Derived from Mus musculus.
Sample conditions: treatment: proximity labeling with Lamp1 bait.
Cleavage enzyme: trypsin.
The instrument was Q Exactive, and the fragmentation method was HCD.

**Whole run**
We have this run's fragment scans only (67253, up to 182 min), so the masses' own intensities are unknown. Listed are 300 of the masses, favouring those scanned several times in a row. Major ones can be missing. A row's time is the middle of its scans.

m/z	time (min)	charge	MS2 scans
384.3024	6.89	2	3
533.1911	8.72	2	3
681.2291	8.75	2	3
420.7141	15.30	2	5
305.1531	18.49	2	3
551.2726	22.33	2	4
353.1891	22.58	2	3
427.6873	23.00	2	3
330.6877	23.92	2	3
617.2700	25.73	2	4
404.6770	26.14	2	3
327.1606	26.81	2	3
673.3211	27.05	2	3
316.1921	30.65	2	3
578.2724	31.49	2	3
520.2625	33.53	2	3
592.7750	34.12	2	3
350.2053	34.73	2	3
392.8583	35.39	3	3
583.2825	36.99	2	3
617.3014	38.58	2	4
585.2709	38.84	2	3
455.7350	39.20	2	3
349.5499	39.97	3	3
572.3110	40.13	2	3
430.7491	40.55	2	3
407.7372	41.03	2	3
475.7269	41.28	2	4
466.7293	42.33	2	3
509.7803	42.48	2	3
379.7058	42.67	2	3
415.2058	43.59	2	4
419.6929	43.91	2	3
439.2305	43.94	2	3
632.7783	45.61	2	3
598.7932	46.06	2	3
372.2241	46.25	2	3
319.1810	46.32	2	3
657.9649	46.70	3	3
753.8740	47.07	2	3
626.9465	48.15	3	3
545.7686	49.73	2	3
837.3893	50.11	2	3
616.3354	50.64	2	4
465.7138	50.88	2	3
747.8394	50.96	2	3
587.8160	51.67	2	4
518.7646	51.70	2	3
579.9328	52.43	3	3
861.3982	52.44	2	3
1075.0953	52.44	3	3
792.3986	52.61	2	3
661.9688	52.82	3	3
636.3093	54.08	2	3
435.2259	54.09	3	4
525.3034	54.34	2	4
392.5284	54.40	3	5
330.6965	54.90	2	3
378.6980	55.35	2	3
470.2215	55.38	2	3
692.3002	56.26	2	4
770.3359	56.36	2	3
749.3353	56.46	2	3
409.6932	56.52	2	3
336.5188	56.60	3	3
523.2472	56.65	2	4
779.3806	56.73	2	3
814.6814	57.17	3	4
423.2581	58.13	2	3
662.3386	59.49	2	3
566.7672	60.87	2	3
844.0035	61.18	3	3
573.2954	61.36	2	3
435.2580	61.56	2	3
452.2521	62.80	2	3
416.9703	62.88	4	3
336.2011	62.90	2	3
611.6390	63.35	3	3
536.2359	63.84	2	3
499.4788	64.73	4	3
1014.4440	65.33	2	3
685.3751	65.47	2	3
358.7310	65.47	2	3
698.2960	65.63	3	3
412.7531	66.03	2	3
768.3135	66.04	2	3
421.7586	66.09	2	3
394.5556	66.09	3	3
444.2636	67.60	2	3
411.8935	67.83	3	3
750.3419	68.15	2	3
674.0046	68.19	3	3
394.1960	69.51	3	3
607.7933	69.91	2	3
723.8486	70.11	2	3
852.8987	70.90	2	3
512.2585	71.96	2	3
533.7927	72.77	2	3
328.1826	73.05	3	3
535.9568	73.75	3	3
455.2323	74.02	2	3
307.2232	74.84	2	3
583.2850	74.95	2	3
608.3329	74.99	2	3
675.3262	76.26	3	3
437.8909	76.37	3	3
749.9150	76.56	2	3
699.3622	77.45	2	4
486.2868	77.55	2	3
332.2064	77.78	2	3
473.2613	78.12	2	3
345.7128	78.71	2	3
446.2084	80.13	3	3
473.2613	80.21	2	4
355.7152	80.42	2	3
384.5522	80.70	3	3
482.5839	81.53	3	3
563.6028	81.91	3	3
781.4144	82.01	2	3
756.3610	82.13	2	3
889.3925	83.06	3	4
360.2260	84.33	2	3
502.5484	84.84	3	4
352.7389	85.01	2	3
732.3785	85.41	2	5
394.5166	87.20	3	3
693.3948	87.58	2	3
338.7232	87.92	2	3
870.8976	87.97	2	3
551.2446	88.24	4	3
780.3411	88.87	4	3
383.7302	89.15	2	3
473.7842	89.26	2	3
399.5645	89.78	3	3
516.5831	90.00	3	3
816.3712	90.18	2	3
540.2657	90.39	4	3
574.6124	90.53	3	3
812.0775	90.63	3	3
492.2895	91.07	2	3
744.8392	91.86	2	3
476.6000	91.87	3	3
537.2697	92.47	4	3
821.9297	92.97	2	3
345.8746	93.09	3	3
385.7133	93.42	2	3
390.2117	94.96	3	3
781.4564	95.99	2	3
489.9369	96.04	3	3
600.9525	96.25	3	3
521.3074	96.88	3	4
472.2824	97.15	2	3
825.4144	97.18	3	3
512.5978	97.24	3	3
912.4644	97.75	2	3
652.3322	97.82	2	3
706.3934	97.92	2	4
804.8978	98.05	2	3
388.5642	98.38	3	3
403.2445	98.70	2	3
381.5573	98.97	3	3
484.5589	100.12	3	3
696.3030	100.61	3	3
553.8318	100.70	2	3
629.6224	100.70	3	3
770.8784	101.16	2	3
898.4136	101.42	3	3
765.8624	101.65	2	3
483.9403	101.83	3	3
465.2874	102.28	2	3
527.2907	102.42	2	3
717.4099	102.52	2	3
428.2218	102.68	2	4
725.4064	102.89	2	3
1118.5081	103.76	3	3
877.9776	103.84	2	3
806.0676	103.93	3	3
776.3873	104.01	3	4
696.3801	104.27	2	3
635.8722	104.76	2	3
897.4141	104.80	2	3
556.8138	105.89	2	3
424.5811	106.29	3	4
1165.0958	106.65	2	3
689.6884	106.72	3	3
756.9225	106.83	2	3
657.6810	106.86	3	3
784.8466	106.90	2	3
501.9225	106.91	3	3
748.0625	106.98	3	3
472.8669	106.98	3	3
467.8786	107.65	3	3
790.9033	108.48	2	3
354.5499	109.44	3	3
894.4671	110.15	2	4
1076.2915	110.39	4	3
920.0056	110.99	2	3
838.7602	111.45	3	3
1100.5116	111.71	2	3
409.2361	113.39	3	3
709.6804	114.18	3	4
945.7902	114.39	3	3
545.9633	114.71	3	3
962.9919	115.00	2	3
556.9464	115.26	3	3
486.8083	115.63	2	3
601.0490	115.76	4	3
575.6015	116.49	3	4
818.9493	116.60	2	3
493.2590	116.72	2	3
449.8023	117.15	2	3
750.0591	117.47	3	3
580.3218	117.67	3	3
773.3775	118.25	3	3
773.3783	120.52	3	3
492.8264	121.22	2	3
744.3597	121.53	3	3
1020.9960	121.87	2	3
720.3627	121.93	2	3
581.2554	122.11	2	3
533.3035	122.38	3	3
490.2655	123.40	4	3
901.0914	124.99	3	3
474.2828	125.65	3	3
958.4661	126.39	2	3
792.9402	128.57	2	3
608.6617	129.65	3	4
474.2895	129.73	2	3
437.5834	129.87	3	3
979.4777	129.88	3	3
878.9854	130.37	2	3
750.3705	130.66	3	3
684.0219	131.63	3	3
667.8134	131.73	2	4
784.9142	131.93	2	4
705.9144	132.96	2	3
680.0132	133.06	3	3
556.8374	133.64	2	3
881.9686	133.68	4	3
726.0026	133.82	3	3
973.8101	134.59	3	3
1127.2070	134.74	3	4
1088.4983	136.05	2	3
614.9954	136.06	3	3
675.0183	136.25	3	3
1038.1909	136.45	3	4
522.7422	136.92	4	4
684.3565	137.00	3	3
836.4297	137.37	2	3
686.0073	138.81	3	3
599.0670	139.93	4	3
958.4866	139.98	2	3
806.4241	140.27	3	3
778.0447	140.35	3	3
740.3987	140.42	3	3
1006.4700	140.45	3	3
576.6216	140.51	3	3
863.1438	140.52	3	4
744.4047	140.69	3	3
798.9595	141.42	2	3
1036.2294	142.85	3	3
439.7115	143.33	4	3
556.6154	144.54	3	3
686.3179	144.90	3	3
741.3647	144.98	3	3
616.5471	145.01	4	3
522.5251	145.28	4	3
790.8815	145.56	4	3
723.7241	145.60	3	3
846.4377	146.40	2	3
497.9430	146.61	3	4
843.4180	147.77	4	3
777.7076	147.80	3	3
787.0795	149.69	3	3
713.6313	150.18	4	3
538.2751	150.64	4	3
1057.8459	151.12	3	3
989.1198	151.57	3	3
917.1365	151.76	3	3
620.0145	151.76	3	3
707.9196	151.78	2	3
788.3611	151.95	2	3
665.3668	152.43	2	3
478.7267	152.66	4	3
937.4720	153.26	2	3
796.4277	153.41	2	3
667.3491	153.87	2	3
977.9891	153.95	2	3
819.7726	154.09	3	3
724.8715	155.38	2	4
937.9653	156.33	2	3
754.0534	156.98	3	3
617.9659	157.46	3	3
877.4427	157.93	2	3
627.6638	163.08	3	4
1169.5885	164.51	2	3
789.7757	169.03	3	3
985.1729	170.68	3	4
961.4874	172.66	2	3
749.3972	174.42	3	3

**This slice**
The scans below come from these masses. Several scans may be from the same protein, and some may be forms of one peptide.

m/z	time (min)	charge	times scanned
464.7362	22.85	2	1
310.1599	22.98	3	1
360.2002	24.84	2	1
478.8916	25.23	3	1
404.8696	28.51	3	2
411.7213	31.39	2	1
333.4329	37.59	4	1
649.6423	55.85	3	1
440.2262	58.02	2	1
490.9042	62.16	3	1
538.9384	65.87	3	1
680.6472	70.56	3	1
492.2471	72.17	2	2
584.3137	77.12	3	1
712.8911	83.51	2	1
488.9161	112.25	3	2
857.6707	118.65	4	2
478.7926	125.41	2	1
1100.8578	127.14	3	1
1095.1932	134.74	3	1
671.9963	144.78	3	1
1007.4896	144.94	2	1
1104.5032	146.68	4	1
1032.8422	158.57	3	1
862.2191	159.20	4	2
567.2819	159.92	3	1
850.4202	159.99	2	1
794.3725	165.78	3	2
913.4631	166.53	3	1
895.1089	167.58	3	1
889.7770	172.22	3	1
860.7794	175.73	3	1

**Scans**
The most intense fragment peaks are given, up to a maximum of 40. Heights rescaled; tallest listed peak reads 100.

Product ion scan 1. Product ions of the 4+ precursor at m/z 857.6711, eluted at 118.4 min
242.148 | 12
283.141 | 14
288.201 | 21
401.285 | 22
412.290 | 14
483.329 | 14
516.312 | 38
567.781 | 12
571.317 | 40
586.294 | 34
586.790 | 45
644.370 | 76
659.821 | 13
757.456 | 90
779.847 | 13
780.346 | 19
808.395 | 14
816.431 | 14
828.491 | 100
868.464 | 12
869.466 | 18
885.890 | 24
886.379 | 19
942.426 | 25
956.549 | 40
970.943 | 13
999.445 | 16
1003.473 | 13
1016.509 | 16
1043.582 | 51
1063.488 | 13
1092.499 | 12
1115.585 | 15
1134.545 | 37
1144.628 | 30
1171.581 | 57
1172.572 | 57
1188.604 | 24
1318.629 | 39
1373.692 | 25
Sequence: KAVLASMDNENM[+15.9949]HTPDIGGQGTTSQAIQDIIR (0.85); KAVLASM[+15.9949]DNENMHTPDIGGQGTTSQAIQDIIR (0.10)
From: Isocitrate dehydrogenase [NAD] subunit gamma 1, mitochondrial (Idh3g, P70404)
Explained peaks (best match): 242.148 internal IQ, 288.201 y2, 401.285 y3, 412.290 b4, 483.329 b5, 516.312 y4, 644.370 y5, 757.456 y6, 779.847 b14^2, 780.346 b14^2 M+1, 816.431 b8, 828.491 y7, 885.890 b16^2, 942.426 b17^2, 956.549 y8, 970.943 b18^2, 999.445 b19^2, 1043.582 y9, 1063.488 b20^2, 1144.628 y10

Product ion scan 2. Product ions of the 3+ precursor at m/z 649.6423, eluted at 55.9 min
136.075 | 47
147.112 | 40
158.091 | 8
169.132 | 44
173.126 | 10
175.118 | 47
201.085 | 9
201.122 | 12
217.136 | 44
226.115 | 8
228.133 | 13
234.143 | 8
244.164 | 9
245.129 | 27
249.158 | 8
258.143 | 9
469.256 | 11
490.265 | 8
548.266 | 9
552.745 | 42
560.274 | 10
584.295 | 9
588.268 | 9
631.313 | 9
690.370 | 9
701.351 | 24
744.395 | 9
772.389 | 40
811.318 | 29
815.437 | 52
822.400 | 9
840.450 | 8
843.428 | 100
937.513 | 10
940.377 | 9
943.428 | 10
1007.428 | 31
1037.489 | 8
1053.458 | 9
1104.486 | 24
Sequence: RQSESIAAPPVASEDM[+15.9949]DK (0.90)
From: DmX-like protein 2 (Dmxl2, Q8BPN8)
Explained peaks: 147.112 y1, 173.126 internal SI-28, 201.122 internal SI, 258.143 internal VAS, 552.745 y10^2, 560.274 a5, 588.268 b5, 701.351 b6, 744.395 a7, 772.389 b7, 811.318 y7, 843.428 b8, 943.428 y9-64, 1007.428 y9, 1104.486 y10

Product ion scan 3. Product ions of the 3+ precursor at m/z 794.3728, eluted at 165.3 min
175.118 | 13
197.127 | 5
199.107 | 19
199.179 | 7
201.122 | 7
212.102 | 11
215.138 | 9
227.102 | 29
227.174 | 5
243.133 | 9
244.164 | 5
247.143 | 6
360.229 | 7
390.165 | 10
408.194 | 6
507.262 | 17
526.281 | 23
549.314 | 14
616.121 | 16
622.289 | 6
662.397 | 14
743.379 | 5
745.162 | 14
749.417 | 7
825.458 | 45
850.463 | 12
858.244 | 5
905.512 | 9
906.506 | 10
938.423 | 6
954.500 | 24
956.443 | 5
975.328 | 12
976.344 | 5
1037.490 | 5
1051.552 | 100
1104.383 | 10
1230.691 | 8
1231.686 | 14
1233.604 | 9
Sequence: VFIM[+15.9949]DSC[+47.9847]DELIPEYLNFIR (0.85)
From: Heat shock protein HSP 90-beta (Hsp90ab1, P11499)
Explained peaks: 175.118 y1, 199.107 internal PE-28, 199.179 internal LI-28, 215.138 internal EL-28, 227.102 internal PE, 227.174 internal LI, 243.133 internal EL, 247.143 b2, 360.229 b3, 390.165 internal PEY, 408.194 internal FIM[+15.9949], 507.262 b4, 526.281 y8^2, 549.314 y4, 622.289 b5, 662.397 y5, 825.458 y6, 954.500 y7, 1051.552 y8, 1104.383 b9

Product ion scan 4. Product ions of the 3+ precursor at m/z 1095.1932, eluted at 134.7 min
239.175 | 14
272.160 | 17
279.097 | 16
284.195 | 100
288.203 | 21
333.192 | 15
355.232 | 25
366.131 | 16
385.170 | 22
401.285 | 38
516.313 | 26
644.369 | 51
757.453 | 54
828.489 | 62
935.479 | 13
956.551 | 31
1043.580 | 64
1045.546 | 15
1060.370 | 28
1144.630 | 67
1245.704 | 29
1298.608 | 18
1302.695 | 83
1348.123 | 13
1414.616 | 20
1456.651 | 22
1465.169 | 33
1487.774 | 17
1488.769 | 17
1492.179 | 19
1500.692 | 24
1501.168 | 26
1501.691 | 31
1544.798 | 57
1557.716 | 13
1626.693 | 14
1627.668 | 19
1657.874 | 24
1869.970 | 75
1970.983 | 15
Against scan 1, the neutral mass is about 144.10 Da lighter. Shared peaks include scan 1's y3, y4, y5, y6, y7, y8, y9 and y10.
Sequence: AVLASMDNENMHTPDIGGQGTTSQAIQDIIR (0.99)
From: Isocitrate dehydrogenase [NAD] subunit gamma 1, mitochondrial (Idh3g, P70404)
Explained peaks: 272.160 internal LAS, 284.195 b3, 288.203 y2, 355.232 b4, 401.285 y3, 516.313 y4, 644.369 y5, 757.453 y6, 828.489 y7, 935.479 y18^2, 956.551 y8, 1043.580 y9, 1045.546 y20-18^2, 1144.630 y10, 1298.608 y24^2, 1302.695 y12, 1414.616 b13, 1456.651 y27-17^2, 1465.169 y27^2, 1487.774 y14, 1488.769 y14 M+1, 1492.179 y28-17^2, 1500.692 y28^2, 1544.798 y15, 1626.693 b15, 1657.874 y16, 1869.970 y18, 1970.983 y19

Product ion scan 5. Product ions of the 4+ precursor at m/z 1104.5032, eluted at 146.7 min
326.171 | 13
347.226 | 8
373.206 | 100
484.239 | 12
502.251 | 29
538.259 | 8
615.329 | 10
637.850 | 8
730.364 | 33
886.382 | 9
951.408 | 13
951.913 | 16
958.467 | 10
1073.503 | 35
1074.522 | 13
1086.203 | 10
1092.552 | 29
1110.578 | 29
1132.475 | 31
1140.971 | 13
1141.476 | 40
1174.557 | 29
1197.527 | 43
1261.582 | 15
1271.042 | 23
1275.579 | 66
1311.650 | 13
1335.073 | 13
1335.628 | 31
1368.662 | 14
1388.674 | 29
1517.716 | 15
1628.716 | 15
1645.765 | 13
Sequence: KPQSYEDHIESQSEDQYSELFQVQEITTDDIDLEPEK picked at isotope +2 (0.80); KPQSYEDHIESQSEDQYSELFQ[+0.9840]VQEITTDDIDLEPEK picked at isotope +1 (0.05); KPQSYEDHIESQSEDQYSELFQVQ[+0.9840]EITTDDIDLEPEK picked at isotope +1 (0.05)
From: DmX-like protein 2 (Dmxl2, Q8BPN8)
Explained peaks (best match): 373.206 y3, 484.239 y4-18, 502.251 y4, 615.329 y5, 730.364 y6, 951.408 b16^2, 951.913 b16^2 M+1, 958.467 y8, 1073.503 y9, 1132.475 b19-17^2, 1140.971 b19^2, 1141.476 b19^2 M+1, 1174.557 y10, 1197.527 b20^2, 1271.042 b21^2, 1275.579 y11, 1311.650 y22-18^2, 1335.073 b22^2, 1388.674 y12, 1517.716 y13, 1645.765 y14

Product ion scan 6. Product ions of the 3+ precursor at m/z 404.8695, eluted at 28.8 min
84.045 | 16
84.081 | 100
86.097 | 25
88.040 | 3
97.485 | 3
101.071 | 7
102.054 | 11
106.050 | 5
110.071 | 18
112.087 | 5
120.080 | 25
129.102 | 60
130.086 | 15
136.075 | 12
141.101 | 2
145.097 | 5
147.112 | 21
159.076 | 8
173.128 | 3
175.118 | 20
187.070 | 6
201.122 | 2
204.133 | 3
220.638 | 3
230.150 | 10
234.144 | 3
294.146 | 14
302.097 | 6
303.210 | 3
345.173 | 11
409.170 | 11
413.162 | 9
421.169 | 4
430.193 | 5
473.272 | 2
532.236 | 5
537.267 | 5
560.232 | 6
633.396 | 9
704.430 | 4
Sequence: KGEDFVKN[+0.9840]M[+15.9949]K (0.99)
From: Malate dehydrogenase, mitochondrial (Mdh2, P08249)
Explained peaks: 84.045 immonium E-18, 84.081 immonium K-17, 88.040 immonium D, 102.054 immonium E, 120.080 immonium F, 129.102 y1-18, 130.086 y1-17, 147.112 y1, 230.150 y2-64, 294.146 y2, 302.097 internal GED, 345.173 y3-64, 409.170 y3, 413.162 b4-17, 430.193 b4, 473.272 y4-64, 537.267 y4, 560.232 b5-17

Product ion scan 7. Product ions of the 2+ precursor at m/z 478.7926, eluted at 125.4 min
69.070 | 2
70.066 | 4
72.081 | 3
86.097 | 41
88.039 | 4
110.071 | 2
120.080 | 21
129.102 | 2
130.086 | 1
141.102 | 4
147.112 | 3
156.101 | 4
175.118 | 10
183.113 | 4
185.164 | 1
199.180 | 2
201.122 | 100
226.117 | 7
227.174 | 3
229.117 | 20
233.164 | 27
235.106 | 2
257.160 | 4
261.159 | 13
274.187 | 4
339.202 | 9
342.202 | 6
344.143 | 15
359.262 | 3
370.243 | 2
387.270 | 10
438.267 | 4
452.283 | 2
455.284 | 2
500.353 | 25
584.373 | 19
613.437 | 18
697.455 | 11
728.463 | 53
Sequence: DIDILIVR (0.99)
From: Isocitrate dehydrogenase [NAD] subunit gamma 1, mitochondrial (Idh3g, P70404)
Explained peaks: 72.081 immonium V, 86.097 immonium L/I, 88.039 a1, 175.118 y1, 199.180 internal IL-28, 201.122 a2, 227.174 internal IL, 229.117 b2, 257.160 y2-17, 274.187 y2, 342.202 internal IDI, 344.143 b3, 370.243 y3-17, 387.270 y3, 455.284 internal IDIL, 500.353 y4, 613.437 y5, 728.463 y6

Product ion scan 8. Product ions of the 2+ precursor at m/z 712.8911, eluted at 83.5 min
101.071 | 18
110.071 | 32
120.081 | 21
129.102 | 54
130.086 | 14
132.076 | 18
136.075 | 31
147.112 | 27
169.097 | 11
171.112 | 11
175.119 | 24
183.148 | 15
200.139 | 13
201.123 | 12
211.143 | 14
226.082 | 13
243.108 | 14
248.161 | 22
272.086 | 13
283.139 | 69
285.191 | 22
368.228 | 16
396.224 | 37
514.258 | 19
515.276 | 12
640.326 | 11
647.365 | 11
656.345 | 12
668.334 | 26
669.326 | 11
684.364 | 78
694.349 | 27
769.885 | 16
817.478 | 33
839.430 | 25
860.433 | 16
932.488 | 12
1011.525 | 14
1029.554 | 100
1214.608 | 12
Sequence: LPGQPN[+0.9840]GLGAASITK (0.99)
From: F-box/LRR-repeat protein 16 (Fbxl16, A2RT62)
Explained peaks: 101.071 immonium Q, 129.102 y1-18, 130.086 y1-17, 147.112 y1, 183.148 a2, 211.143 b2, 248.161 y2, 283.139 internal PGQ, 368.228 a4, 396.224 b4, 515.276 y11^2, 647.365 y7, 656.345 y14^2, 817.478 y9, 932.488 y10, 1011.525 y11-18, 1029.554 y11, 1214.608 y13

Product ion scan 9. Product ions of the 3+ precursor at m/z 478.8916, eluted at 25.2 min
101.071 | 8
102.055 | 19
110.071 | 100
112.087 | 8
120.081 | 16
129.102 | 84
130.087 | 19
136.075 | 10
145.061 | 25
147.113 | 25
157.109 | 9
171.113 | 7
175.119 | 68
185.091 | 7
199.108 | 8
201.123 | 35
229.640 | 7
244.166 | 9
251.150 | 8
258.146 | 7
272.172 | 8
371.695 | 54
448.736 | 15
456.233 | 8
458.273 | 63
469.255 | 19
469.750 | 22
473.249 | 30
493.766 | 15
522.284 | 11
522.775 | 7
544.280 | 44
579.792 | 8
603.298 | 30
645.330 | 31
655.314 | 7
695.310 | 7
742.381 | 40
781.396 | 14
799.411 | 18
Sequence: M[+15.9949]EN[+0.9840]GPSESKPVSR (0.40)
From: DmX-like protein 2 (Dmxl2, Q8BPN8), if the peptide is right
Explained peaks: 102.055 immonium E, 112.087 immonium R-17, 157.109 y1-18, 175.119 y1, 229.640 y4^2, 458.273 y4, 493.766 y9^2, 579.792 y11^2

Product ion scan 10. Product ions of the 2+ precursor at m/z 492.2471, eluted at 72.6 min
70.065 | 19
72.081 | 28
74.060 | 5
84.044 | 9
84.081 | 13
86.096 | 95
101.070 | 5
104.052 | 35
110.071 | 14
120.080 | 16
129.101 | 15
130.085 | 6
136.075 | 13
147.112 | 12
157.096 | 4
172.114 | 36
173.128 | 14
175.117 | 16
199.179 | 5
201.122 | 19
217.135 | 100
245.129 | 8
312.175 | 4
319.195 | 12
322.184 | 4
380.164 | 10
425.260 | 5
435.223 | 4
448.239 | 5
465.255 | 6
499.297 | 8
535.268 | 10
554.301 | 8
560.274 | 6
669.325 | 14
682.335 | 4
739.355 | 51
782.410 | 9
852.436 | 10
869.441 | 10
Sequence: MIGFSETAK (0.99)
From: Vesicle-fusing ATPase (Nsf, P46460)
Explained peaks: 74.060 immonium T, 84.044 immonium E-18, 84.081 immonium K-17, 86.096 immonium L/I, 104.052 immonium M, 120.080 immonium F, 129.101 y1-18, 130.085 y1-17, 147.112 y1, 201.122 y2-17, 217.135 a2, 245.129 b2, 319.195 y3, 448.239 y4, 535.268 y5, 682.335 y6, 739.355 y7, 852.436 y8

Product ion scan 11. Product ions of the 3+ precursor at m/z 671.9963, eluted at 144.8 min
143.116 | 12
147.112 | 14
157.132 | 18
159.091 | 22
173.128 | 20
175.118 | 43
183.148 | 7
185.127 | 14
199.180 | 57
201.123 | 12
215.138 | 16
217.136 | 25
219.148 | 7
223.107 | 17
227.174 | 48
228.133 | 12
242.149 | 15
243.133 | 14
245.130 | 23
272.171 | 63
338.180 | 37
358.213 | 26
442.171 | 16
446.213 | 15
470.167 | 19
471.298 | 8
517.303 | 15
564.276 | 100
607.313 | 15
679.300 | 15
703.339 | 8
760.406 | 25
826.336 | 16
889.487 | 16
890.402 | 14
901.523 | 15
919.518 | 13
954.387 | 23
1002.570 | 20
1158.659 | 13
Sequence: LLMLIEM[+15.9949]SLQM[+15.9949]DPEYR (0.99)
From: Vesicle-fusing ATPase (Nsf, P46460)
Explained peaks: 173.128 internal SL-28, 175.118 y1, 199.180 a2, 201.123 internal SL, 215.138 internal IE-28, 217.136 internal LM-28, 227.174 b2, 242.149 internal LQ, 243.133 internal IE, 245.130 internal LM, 338.180 y2, 358.213 b3, 471.298 b4, 564.276 y4, 679.300 y5, 826.336 y6, 954.387 y7

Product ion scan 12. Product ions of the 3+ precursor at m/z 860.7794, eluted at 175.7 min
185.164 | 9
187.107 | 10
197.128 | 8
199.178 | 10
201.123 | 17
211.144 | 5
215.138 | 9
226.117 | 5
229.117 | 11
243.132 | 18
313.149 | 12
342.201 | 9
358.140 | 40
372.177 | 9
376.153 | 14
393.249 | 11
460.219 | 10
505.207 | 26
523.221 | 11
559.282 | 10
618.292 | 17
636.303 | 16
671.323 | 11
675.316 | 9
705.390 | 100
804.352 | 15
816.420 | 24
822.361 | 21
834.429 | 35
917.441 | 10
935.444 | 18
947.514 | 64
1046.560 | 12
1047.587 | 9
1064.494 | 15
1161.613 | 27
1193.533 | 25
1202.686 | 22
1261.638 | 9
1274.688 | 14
Sequence: EVM[+15.9949]FLGELEEILDVIEPSQFVK (0.99)
From: Serine/threonine-protein phosphatase 2A 56 kDa regulatory subunit epsilon isoform (Ppp2r5e, Q61151)
Explained peaks: 197.128 y3^2, 201.123 a2, 215.138 internal EL-28, 229.117 b2, 243.132 internal EL, 313.149 internal PSQ, 342.201 internal ILD, 358.140 b3-18, 372.177 internal ELE, 376.153 b3, 393.249 y3, 460.219 internal PSQF, 505.207 b4-18, 523.221 b4, 559.282 internal PSQFV, 618.292 b5-18, 636.303 b5, 675.316 b6-18, 705.390 y6, 804.352 b7-18, 816.420 y7-18, 822.361 b7, 834.429 y7, 917.441 b8-18, 935.444 b8, 947.514 y8, 1064.494 b9, 1161.613 y10, 1193.533 b10, 1274.688 y11

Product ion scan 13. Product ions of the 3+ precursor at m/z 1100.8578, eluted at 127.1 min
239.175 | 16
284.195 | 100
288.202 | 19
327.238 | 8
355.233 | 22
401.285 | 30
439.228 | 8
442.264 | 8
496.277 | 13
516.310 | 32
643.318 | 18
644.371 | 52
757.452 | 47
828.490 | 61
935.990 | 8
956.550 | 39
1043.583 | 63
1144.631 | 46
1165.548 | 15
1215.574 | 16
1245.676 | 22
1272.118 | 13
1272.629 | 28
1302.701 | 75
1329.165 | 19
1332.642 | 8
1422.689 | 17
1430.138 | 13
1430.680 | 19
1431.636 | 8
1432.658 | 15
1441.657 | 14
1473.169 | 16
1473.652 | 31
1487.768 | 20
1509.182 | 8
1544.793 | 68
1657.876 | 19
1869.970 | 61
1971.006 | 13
Sequence: AVLASMDN[+0.9840]ENM[+15.9949]HTPDIGGQGTTSQAIQDIIR (0.40); AVLASM[+15.9949]DNEN[+0.9840]MHTPDIGGQGTTSQAIQDIIR (0.25); AVLASM[+15.9949]DN[+0.9840]ENMHTPDIGGQGTTSQAIQDIIR (0.25); AVLASM[+15.9949]DNENMHTPDIGGQGTTSQAIQDIIR picked at isotope +1 (0.05)
From: Isocitrate dehydrogenase [NAD] subunit gamma 1, mitochondrial (Idh3g, P70404)
Explained peaks (best match): 284.195 b3, 288.202 y2, 327.238 a4, 355.233 b4, 401.285 y3, 442.264 b5, 516.310 y4, 644.371 y5, 757.452 y6, 828.490 y7, 956.550 y8, 1043.583 y9, 1144.631 y10, 1245.676 y11, 1302.701 y12, 1430.138 y26^2, 1441.657 y27-64^2, 1473.652 y27^2, 1487.768 y14, 1509.182 y28^2, 1544.793 y15, 1657.876 y16, 1869.970 y18, 1971.006 y19

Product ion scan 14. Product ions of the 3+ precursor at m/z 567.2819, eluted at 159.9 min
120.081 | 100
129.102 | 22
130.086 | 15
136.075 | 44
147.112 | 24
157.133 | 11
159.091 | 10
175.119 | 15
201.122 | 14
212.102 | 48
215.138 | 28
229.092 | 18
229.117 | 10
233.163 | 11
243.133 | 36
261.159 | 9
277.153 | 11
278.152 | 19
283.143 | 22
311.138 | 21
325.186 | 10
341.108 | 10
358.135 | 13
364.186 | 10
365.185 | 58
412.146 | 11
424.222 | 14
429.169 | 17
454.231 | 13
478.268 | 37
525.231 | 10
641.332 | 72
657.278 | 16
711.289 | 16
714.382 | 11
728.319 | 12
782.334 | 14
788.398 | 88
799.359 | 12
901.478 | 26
Sequence: NNEALDAALFYLSMK (0.99)
From: DmX-like protein 2 (Dmxl2, Q8BPN8)
Explained peaks: 120.081 immonium F, 129.102 y1-18, 130.086 y1-17, 136.075 immonium Y, 147.112 y1, 201.122 internal LS, 229.092 b2, 229.117 internal LD, 233.163 internal LF-28, 261.159 internal LF, 277.153 internal YL, 278.152 y2, 283.143 internal FY-28, 311.138 internal FY, 341.108 b3-17, 358.135 b3, 364.186 internal YLS, 365.185 y3, 412.146 b4-17, 424.222 internal LFY, 429.169 b4, 478.268 y4, 525.231 b5-17, 641.332 y5, 657.278 b6, 711.289 b7-17, 728.319 b7, 782.334 b8-17, 788.398 y6, 799.359 b8, 901.478 y7

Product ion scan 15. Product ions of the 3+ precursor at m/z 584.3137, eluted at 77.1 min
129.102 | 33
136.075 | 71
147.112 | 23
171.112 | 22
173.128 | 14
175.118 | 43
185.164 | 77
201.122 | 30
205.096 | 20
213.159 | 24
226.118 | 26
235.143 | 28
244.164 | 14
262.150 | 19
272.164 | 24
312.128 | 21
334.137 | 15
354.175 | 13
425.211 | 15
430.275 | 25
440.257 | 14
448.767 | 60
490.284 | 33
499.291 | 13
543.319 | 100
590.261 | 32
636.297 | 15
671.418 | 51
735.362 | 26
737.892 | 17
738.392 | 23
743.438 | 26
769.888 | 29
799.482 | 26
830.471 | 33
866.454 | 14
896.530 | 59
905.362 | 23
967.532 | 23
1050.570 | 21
Sequence: VLSSHLM[+15.9949]HSSLPGLTR (0.90)
From: DmX-like protein 2 (Dmxl2, Q8BPN8)
Explained peaks: 175.118 y1, 185.164 a2, 213.159 b2, 272.164 y5^2, 312.128 internal SSH, 425.211 internal LSSH, 543.319 y5, 737.892 y14-64^2, 738.392 b14^2, 743.438 y7, 769.888 y14^2, 830.471 y8, 967.532 y9, 1050.570 y10-64

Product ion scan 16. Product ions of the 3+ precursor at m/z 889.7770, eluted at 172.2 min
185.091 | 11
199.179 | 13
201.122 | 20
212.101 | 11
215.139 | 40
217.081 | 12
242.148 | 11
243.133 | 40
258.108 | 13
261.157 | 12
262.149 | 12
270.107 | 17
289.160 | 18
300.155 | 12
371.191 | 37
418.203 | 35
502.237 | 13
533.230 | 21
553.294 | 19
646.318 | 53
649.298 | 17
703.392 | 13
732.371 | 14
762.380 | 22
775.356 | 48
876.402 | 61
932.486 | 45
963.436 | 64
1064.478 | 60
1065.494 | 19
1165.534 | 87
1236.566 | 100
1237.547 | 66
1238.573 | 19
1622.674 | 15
Sequence: LEQMFLVALADTVATTSTELDENR (0.99)
From: DmX-like protein 2 (Dmxl2, Q8BPN8)
Explained peaks: 201.122 internal TV, 215.139 a2, 217.081 internal DT, 243.133 b2, 258.108 internal EQ, 261.157 internal FL, 289.160 y2, 300.155 internal LAD, 371.191 b3, 418.203 y3, 502.237 b4, 533.230 y4, 646.318 y5, 649.298 b5, 762.380 b6, 775.356 y6, 876.402 y7, 932.486 b8, 963.436 y8, 1064.478 y9, 1165.534 y10, 1236.566 y11

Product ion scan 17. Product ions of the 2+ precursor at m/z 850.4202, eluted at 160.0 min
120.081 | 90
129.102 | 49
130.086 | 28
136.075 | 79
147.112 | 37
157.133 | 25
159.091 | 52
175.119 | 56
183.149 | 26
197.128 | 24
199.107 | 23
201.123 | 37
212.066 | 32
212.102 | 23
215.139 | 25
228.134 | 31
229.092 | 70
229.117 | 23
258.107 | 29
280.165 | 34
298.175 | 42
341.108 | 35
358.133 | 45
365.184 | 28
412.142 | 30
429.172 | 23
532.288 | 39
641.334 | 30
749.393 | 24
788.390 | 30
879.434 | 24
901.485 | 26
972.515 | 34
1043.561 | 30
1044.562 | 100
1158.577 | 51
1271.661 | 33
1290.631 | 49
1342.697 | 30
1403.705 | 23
The same neutral mass as scan 14, at another charge and at about the same time. The peaks in common include scan 14's b2, b3, b4, y1, y3, y5, y6 and y7.
Sequence: NNEALDAALFYLSMK (0.99)
From: DmX-like protein 2 (Dmxl2, Q8BPN8)
Explained peaks: 120.081 immonium F, 129.102 y1-18, 130.086 y1-17, 136.075 immonium Y, 147.112 y1, 201.123 internal LS, 212.066 b2-17, 229.092 b2, 229.117 internal LD, 258.107 internal DAA, 341.108 b3-17, 358.133 b3, 365.184 y3, 412.142 b4-17, 429.172 b4, 641.334 y5, 788.390 y6, 901.485 y7, 972.515 y8, 1043.561 y9, 1158.577 y10, 1271.661 y11, 1342.697 y12

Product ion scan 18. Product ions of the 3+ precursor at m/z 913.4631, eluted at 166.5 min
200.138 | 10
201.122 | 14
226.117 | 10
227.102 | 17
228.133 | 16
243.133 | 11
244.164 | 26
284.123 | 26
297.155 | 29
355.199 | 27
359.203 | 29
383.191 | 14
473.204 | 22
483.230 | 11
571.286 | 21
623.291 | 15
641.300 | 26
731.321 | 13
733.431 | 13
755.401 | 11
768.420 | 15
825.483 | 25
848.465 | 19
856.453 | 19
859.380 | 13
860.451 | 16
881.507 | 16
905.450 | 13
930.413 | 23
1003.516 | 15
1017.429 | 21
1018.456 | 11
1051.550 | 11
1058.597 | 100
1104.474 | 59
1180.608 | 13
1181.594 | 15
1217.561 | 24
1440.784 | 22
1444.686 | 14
Sequence: SAPAQWPGVSSLINLLSSAQDEDQPK (0.90)
From: DmX-like protein 2 (Dmxl2, Q8BPN8)
Explained peaks: 228.133 a3, 244.164 y2, 297.155 internal PAQ, 355.199 y3-17, 483.230 internal PAQW, 623.291 b6-18, 641.300 b6, 731.321 y6, 859.380 y7, 930.413 y8, 1017.429 y9, 1104.474 y10, 1181.594 b12, 1217.561 y11, 1444.686 y13

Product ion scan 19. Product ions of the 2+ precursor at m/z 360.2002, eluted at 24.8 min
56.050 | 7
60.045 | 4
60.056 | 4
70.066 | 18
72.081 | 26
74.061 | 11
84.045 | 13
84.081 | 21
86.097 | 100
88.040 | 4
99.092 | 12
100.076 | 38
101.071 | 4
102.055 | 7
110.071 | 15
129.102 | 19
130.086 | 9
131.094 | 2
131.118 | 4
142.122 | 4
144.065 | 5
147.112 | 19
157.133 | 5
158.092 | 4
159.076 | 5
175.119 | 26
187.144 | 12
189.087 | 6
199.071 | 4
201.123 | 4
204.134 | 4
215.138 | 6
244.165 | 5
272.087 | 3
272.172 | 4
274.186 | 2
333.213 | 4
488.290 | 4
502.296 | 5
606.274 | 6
Sequence: TGLDSVK (0.80)
From: Ryanodine receptor 2 (Ryr2, E9Q401), if the peptide is right
Explained peaks: 60.045 immonium S, 72.081 immonium V, 74.061 a1, 84.081 immonium K-17, 86.097 immonium L/I, 88.040 immonium D, 129.102 y1-18, 130.086 y1-17, 147.112 y1, 159.076 b2, 244.165 a3, 333.213 y3

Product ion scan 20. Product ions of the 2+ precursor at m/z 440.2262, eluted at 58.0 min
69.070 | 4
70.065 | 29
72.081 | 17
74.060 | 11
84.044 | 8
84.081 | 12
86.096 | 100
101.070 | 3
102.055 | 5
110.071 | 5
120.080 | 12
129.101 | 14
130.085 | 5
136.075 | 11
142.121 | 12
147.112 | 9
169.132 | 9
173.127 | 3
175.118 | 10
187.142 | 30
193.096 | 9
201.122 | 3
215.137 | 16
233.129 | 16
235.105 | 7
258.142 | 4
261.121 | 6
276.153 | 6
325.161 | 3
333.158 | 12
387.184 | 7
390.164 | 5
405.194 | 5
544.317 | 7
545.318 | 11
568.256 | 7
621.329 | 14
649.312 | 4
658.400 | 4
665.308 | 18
Sequence: ITP[+15.9949]FEEK (0.40)
From: Malate dehydrogenase, mitochondrial (Mdh2, P08249), if the peptide is right
Explained peaks: 70.065 immonium P, 74.060 immonium T, 84.044 immonium E-18, 84.081 immonium K-17, 86.096 immonium L/I, 102.055 immonium E, 120.080 immonium F, 129.101 y1-18, 130.085 y1-17, 147.112 y1, 187.142 a2, 215.137 b2, 258.142 y2-18, 261.121 internal P[+15.9949]F, 276.153 y2, 333.158 y5^2, 387.184 y3-18, 390.164 internal P[+15.9949]FE, 405.194 y3, 665.308 y5

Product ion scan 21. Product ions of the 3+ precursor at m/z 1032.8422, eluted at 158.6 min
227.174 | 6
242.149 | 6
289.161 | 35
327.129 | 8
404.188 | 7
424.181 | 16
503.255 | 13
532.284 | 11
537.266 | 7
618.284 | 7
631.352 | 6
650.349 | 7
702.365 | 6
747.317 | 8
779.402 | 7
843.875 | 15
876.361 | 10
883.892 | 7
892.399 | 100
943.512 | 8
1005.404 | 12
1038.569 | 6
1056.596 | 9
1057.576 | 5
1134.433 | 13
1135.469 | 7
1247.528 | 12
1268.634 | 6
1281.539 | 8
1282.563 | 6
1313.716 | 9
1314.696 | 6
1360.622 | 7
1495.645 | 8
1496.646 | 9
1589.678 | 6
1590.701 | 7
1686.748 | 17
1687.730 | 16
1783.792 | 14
Sequence: LLTATDSIQLWAPPGGDILEEEEDVDNR (0.99)
From: DmX-like protein 2 (Dmxl2, Q8BPN8)
Explained peaks: 227.174 b2, 242.149 internal IQ, 289.161 y2, 327.129 internal PGGD, 404.188 y3, 424.181 internal PPGGD, 503.255 y4, 537.266 internal PPGGDI, 618.284 y5, 702.365 b7, 747.317 y6, 843.875 y15^2, 876.361 y7, 883.892 y16-17^2, 892.399 y16^2, 943.512 b9, 1005.404 y8, 1038.569 b10-18, 1056.596 b10, 1134.433 y9, 1247.528 y10, 1313.716 b12, 1360.622 y11, 1589.678 y14, 1686.748 y15, 1783.792 y16

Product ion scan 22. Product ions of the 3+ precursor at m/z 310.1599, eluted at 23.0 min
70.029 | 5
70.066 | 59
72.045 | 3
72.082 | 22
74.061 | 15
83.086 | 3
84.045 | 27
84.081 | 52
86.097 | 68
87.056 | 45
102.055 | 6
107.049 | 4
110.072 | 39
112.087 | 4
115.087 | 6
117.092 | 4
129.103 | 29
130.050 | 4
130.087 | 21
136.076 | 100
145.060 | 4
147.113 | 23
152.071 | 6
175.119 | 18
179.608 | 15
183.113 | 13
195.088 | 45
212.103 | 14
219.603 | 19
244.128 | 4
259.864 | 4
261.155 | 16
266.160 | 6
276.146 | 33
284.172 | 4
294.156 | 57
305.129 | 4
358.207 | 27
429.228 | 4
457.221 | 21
Sequence: HGVYNPNK (0.99)
From: Malate dehydrogenase, mitochondrial (Mdh2, P08249)
Explained peaks: 70.066 immonium P, 72.082 immonium V, 74.061 y1^2, 84.081 immonium K-17, 87.056 immonium N, 110.072 immonium H, 129.103 y1-18, 130.087 y1-17, 136.076 immonium Y, 147.113 y1, 179.608 y3^2, 195.088 b2, 212.103 internal NP, 244.128 y2-17, 261.155 y2, 266.160 a3, 276.146 b3-18, 294.156 b3, 358.207 y3, 429.228 a4, 457.221 b4

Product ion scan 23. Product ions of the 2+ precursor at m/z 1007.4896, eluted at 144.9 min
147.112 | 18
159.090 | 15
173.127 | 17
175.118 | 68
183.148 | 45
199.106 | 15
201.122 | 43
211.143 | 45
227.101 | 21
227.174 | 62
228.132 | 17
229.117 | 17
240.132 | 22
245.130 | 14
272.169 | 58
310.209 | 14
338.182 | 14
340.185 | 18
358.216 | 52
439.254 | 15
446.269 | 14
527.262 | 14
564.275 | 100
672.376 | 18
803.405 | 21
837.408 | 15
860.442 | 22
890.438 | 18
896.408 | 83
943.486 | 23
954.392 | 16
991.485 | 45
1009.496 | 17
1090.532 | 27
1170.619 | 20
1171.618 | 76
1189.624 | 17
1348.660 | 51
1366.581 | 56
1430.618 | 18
Same neutral mass as scan 11, at another charge and at about the same time. Shared peaks include that scan's b2, b3, y1, y2, y4 and y7.
Sequence: LLMLIEM[+15.9949]SLQM[+15.9949]DPEYR (0.90)
From: Vesicle-fusing ATPase (Nsf, P46460)
Explained peaks: 175.118 y1, 227.174 b2, 338.182 y2, 358.216 b3, 564.275 y4, 954.392 y7, 1170.619 b10-18, 1171.618 b10-17, 1366.581 y11-64

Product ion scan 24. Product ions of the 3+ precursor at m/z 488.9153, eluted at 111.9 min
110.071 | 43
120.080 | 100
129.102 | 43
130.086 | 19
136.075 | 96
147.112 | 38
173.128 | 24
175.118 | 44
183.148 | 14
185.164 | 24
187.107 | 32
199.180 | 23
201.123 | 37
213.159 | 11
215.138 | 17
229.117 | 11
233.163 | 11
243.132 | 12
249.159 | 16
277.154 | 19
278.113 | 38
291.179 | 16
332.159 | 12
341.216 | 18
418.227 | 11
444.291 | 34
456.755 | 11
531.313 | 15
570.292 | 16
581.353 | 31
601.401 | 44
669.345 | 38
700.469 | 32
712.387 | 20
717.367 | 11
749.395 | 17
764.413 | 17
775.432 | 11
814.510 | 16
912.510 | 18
Sequence: M[+15.9949]EYLSLMHAVVR (0.90)
From: NCK-interacting protein with SH3 domain (Nckipsd, Q9ESJ4)
Explained peaks: 110.071 immonium H, 136.075 immonium Y, 175.118 y1, 291.179 y5^2, 444.291 y4, 456.755 y8^2, 581.353 y5, 712.387 y6, 912.510 y8

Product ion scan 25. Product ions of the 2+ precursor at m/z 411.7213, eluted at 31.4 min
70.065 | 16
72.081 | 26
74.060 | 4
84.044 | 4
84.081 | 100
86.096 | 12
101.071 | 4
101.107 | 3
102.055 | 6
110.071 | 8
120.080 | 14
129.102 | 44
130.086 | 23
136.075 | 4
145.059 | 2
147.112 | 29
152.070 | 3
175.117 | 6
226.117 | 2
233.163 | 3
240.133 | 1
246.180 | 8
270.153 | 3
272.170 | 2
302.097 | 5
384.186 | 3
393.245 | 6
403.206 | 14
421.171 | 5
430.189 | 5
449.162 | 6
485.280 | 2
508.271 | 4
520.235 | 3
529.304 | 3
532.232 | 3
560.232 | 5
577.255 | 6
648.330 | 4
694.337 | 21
Sequence: KGEDFVK (0.99)
From: Malate dehydrogenase, mitochondrial (Mdh2, P08249)
Explained peaks: 72.081 immonium V, 84.044 immonium E-18, 84.081 immonium K-17, 101.107 a1, 102.055 immonium E, 120.080 immonium F, 129.102 y1-18, 130.086 y1-17, 147.112 y1, 246.180 y2, 302.097 internal GED, 393.245 y3, 403.206 precursor-17^2, 430.189 b4, 449.162 internal GEDF, 508.271 y4, 560.232 b5-17, 577.255 b5, 694.337 y6

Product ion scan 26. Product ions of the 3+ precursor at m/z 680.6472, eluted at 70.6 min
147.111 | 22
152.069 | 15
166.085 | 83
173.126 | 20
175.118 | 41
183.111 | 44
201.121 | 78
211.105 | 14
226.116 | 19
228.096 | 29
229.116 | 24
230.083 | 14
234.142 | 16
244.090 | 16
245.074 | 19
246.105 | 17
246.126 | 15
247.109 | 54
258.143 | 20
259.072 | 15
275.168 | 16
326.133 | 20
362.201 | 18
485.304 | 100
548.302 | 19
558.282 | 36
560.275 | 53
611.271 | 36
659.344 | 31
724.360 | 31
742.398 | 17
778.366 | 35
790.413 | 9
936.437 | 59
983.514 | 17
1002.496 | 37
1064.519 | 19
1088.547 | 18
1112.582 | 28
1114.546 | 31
Sequence: LDQEEM[+15.9949]VDKPDIGSYER (0.90)
From: DmX-like protein 2 (Dmxl2, Q8BPN8)
Explained peaks: 175.118 y1, 201.121 a2, 211.105 b2-18, 229.116 b2, 258.143 internal IGS, 611.271 y5, 724.360 y6, 936.437 y8, 1064.519 y9

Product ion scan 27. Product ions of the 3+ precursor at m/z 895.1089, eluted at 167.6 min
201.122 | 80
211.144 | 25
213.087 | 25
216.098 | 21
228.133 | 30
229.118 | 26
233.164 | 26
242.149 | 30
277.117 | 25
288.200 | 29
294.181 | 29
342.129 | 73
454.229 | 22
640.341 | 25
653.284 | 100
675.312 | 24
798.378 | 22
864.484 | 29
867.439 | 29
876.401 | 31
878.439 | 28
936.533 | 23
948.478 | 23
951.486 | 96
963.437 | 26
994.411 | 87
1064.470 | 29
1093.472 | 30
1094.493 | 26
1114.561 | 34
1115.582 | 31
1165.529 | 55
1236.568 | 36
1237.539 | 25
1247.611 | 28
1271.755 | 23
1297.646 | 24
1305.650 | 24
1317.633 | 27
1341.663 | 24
Compared with scan 16, this peptide measures about 16.00 Da heavier. The peaks in common include that scan's y7, y8, y9, y10 and y11. Moved by the same mass: that scan's b8 to 948.478.
Sequence: LEQM[+15.9949]FLVALADTVATTSTELDENR (0.90)
From: DmX-like protein 2 (Dmxl2, Q8BPN8)
Explained peaks: 454.229 b4-64, 876.401 y7, 948.478 b8, 963.437 y8, 1064.470 y9, 1115.582 b10-17, 1165.529 y10, 1236.568 y11, 1247.611 b11, 1317.633 y12-18

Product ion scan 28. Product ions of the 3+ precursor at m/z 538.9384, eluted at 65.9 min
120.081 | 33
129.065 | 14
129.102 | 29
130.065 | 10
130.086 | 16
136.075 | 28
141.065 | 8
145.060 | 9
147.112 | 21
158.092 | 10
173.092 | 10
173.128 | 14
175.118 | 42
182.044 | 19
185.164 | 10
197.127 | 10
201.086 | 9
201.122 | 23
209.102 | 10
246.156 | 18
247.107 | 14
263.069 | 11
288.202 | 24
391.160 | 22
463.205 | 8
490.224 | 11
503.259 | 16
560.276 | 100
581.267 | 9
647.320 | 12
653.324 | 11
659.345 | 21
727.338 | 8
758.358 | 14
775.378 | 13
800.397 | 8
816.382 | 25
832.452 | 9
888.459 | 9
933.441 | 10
Sequence: AHTSTTQLQEELEK (0.90)
From: SEC23-interacting protein (Sec23ip, Q6NZC7)
Explained peaks: 129.102 y1-18, 130.065 y2-17^2, 130.086 y1-17, 147.112 y1, 209.102 b2, 581.267 b6-18, 647.320 y5, 653.324 y11^2, 727.338 b7, 758.358 y6-17, 775.378 y6, 888.459 y7

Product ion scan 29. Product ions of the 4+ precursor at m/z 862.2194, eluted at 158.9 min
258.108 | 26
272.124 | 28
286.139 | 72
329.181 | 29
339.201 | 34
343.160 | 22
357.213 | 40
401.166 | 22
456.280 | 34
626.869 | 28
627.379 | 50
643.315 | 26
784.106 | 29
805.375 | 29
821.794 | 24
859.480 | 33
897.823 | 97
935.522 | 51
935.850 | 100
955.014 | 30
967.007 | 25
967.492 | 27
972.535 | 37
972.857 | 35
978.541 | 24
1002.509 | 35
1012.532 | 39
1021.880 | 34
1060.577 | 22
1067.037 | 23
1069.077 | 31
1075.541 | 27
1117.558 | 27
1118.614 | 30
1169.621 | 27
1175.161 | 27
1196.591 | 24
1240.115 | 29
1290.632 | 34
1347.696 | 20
Sequence: IDGVEQLNNILVIGMTNRPDLIDEALLRPGR picked at isotope +1 (0.40); IDGVEQLN[+0.9840]NILVIGMTNRPDLIDEALLRPGR (0.20); IDGVEQLNN[+0.9840]ILVIGMTNRPDLIDEALLRPGR (0.15); IDGVEQ[+0.9840]LNNILVIGMTNRPDLIDEALLRPGR (0.10)
From: Vesicle-fusing ATPase (Nsf, P46460)
Explained peaks (best match): 272.124 internal DGV, 286.139 b3, 401.166 internal DGVE, 456.280 y8^2, 626.869 y11^2, 859.480 y23^3, 1012.532 y18^2, 1060.577 y19-17^2, 1069.077 y19^2, 1118.614 y20^2, 1175.161 y21^2

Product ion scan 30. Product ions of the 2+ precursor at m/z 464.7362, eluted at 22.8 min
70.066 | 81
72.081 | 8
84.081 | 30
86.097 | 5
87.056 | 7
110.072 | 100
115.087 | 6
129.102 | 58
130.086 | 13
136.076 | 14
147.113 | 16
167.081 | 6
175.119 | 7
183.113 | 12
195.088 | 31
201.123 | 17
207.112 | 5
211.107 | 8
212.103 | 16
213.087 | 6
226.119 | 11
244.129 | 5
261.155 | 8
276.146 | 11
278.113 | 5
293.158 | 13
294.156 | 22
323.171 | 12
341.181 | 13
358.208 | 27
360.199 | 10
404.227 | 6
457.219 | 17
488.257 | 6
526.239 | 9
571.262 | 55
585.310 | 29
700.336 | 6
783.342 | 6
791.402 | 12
The same neutral mass as scan 22, in a different charge state and at about the same time. The peaks in common include that scan's b2, b3, b4, y1, y2 and y3.
Sequence: HGVYNPNK (0.99)
From: Malate dehydrogenase, mitochondrial (Mdh2, P08249)
Explained peaks: 70.066 immonium P, 72.081 immonium V, 84.081 immonium K-17, 87.056 immonium N, 110.072 immonium H, 129.102 y1-18, 130.086 y1-17, 136.076 immonium Y, 147.113 y1, 195.088 b2, 212.103 internal NP, 244.129 y2-17, 261.155 y2, 276.146 b3-18, 278.113 internal YN, 294.156 b3, 341.181 y3-17, 358.208 y3, 457.219 b4, 571.262 b5, 791.402 y7

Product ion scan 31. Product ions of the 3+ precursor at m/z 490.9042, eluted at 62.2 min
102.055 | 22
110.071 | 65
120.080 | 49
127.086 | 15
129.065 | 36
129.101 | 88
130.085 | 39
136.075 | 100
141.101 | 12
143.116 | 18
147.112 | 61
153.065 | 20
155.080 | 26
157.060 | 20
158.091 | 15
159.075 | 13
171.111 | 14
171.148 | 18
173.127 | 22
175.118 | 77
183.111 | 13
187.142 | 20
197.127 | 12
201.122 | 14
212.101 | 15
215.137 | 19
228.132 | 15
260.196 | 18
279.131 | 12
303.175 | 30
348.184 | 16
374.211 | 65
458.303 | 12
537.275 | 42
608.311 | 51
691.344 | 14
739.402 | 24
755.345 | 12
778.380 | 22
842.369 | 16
Sequence: AGAGSATLSM[+15.9949]AYAGAR (0.99)
From: Malate dehydrogenase, mitochondrial (Mdh2, P08249)
Explained peaks: 129.065 b2, 136.075 immonium Y, 158.091 y1-17, 175.118 y1, 303.175 y3, 374.211 y4, 537.275 y5, 608.311 y6, 691.344 y7-64, 755.345 y7, 778.380 y8-64, 842.369 y8

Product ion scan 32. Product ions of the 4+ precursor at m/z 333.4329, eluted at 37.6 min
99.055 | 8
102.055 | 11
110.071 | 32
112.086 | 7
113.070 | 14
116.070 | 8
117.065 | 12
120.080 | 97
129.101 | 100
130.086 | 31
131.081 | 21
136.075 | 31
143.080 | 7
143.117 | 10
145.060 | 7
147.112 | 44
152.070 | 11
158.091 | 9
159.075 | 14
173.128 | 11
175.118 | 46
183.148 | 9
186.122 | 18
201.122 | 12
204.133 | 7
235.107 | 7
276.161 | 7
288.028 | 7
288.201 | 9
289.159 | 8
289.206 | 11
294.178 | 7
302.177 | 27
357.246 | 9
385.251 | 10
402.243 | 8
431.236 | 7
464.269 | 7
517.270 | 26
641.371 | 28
Sequence: GTGSTTGKPLHFK (0.99)
From: Peptidyl-prolyl cis-trans isomerase D (Ppid, Q9CR16)
Explained peaks: 110.071 immonium H, 120.080 immonium F, 129.101 y1-18, 130.086 y1-17, 131.081 a2, 147.112 y1, 159.075 b2, 294.178 y2, 431.236 y3, 464.269 y8^2, 641.371 y5

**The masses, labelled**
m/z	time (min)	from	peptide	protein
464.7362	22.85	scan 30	HGVYNPNK	Mdh2
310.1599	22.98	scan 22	HGVYNPNK	Mdh2
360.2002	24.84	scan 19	TGLDSVK (uncertain)	Ryr2, if the peptide is right
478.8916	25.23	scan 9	M[+15.9949]EN[+0.9840]GPSESKPVSR (only a guess)	Dmxl2, if the peptide is right
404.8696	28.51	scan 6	KGEDFVKN[+0.9840]M[+15.9949]K	Mdh2
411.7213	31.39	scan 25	KGEDFVK	Mdh2
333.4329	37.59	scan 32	GTGSTTGKPLHFK	Ppid
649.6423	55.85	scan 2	RQSESIAAPPVASEDM[+15.9949]DK	Dmxl2
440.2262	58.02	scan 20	ITP[+15.9949]FEEK (only a guess)	Mdh2, if the peptide is right
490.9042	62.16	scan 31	AGAGSATLSM[+15.9949]AYAGAR	Mdh2
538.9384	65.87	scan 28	AHTSTTQLQEELEK	Sec23ip
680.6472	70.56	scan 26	LDQEEM[+15.9949]VDKPDIGSYER	Dmxl2
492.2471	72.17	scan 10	MIGFSETAK	Nsf
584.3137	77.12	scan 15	VLSSHLM[+15.9949]HSSLPGLTR	Dmxl2
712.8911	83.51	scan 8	LPGQPN[+0.9840]GLGAASITK	Fbxl16
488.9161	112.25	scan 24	M[+15.9949]EYLSLMHAVVR	Nckipsd
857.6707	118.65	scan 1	KAVLASMDNENM[+15.9949]HTPDIGGQGTTSQAIQDIIR (site uncertain)	Idh3g
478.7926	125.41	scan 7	DIDILIVR	Idh3g
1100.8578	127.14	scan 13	AVLASMDN[+0.9840]ENM[+15.9949]HTPDIGGQGTTSQAIQDIIR (modification uncertain)	Idh3g
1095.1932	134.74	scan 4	AVLASMDNENMHTPDIGGQGTTSQAIQDIIR	Idh3g
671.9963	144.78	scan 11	LLMLIEM[+15.9949]SLQM[+15.9949]DPEYR	Nsf
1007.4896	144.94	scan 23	LLMLIEM[+15.9949]SLQM[+15.9949]DPEYR	Nsf
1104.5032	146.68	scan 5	KPQSYEDHIESQSEDQYSELFQVQEITTDDIDLEPEK picked at isotope +2 (uncertain)	Dmxl2
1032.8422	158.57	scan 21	LLTATDSIQLWAPPGGDILEEEEDVDNR	Dmxl2
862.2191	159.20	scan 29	IDGVEQLNNILVIGMTNRPDLIDEALLRPGR picked at isotope +1 (modification uncertain)	Nsf
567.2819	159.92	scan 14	NNEALDAALFYLSMK	Dmxl2
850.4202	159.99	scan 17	NNEALDAALFYLSMK	Dmxl2
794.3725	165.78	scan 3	VFIM[+15.9949]DSC[+47.9847]DELIPEYLNFIR	Hsp90ab1
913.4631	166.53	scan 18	SAPAQWPGVSSLINLLSSAQDEDQPK	Dmxl2
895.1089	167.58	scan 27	LEQM[+15.9949]FLVALADTVATTSTELDENR	Dmxl2
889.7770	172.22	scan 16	LEQMFLVALADTVATTSTELDENR	Dmxl2
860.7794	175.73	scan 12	EVM[+15.9949]FLGELEEILDVIEPSQFVK	Ppp2r5e

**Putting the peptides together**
- Scans 1, 4, 7 and 13: 3 peptides of Isocitrate dehydrogenase [NAD] subunit gamma 1, mitochondrial (Idh3g, P70404). These scans cover residues 160-167 and 350-381 of its 393 residues.
- Scans 2, 5, 14, 15, 16, 17, 18, 21, 26 and 27: 8 peptides of DmX-like protein 2 (Dmxl2, Q8BPN8). These scans cover residues 125-152, 1451-1487, 1512-1551, 1659-1673, 2105-2121, 2309-2334 and 2392-2409 of its 3032 residues. Scan 9 may belong here too.
- Scans 6, 22, 25, 30 and 31: 4 peptides of Malate dehydrogenase, mitochondrial (Mdh2, P08249). These scans cover residues 158-165, 242-257 and 329-338 of its 338 residues. Scan 20 may belong here too.
- Scans 10, 11, 23 and 29: 3 peptides of Vesicle-fusing ATPase (Nsf, P46460). These scans cover residues 358-388, 573-581 and 710-725 of its 744 residues.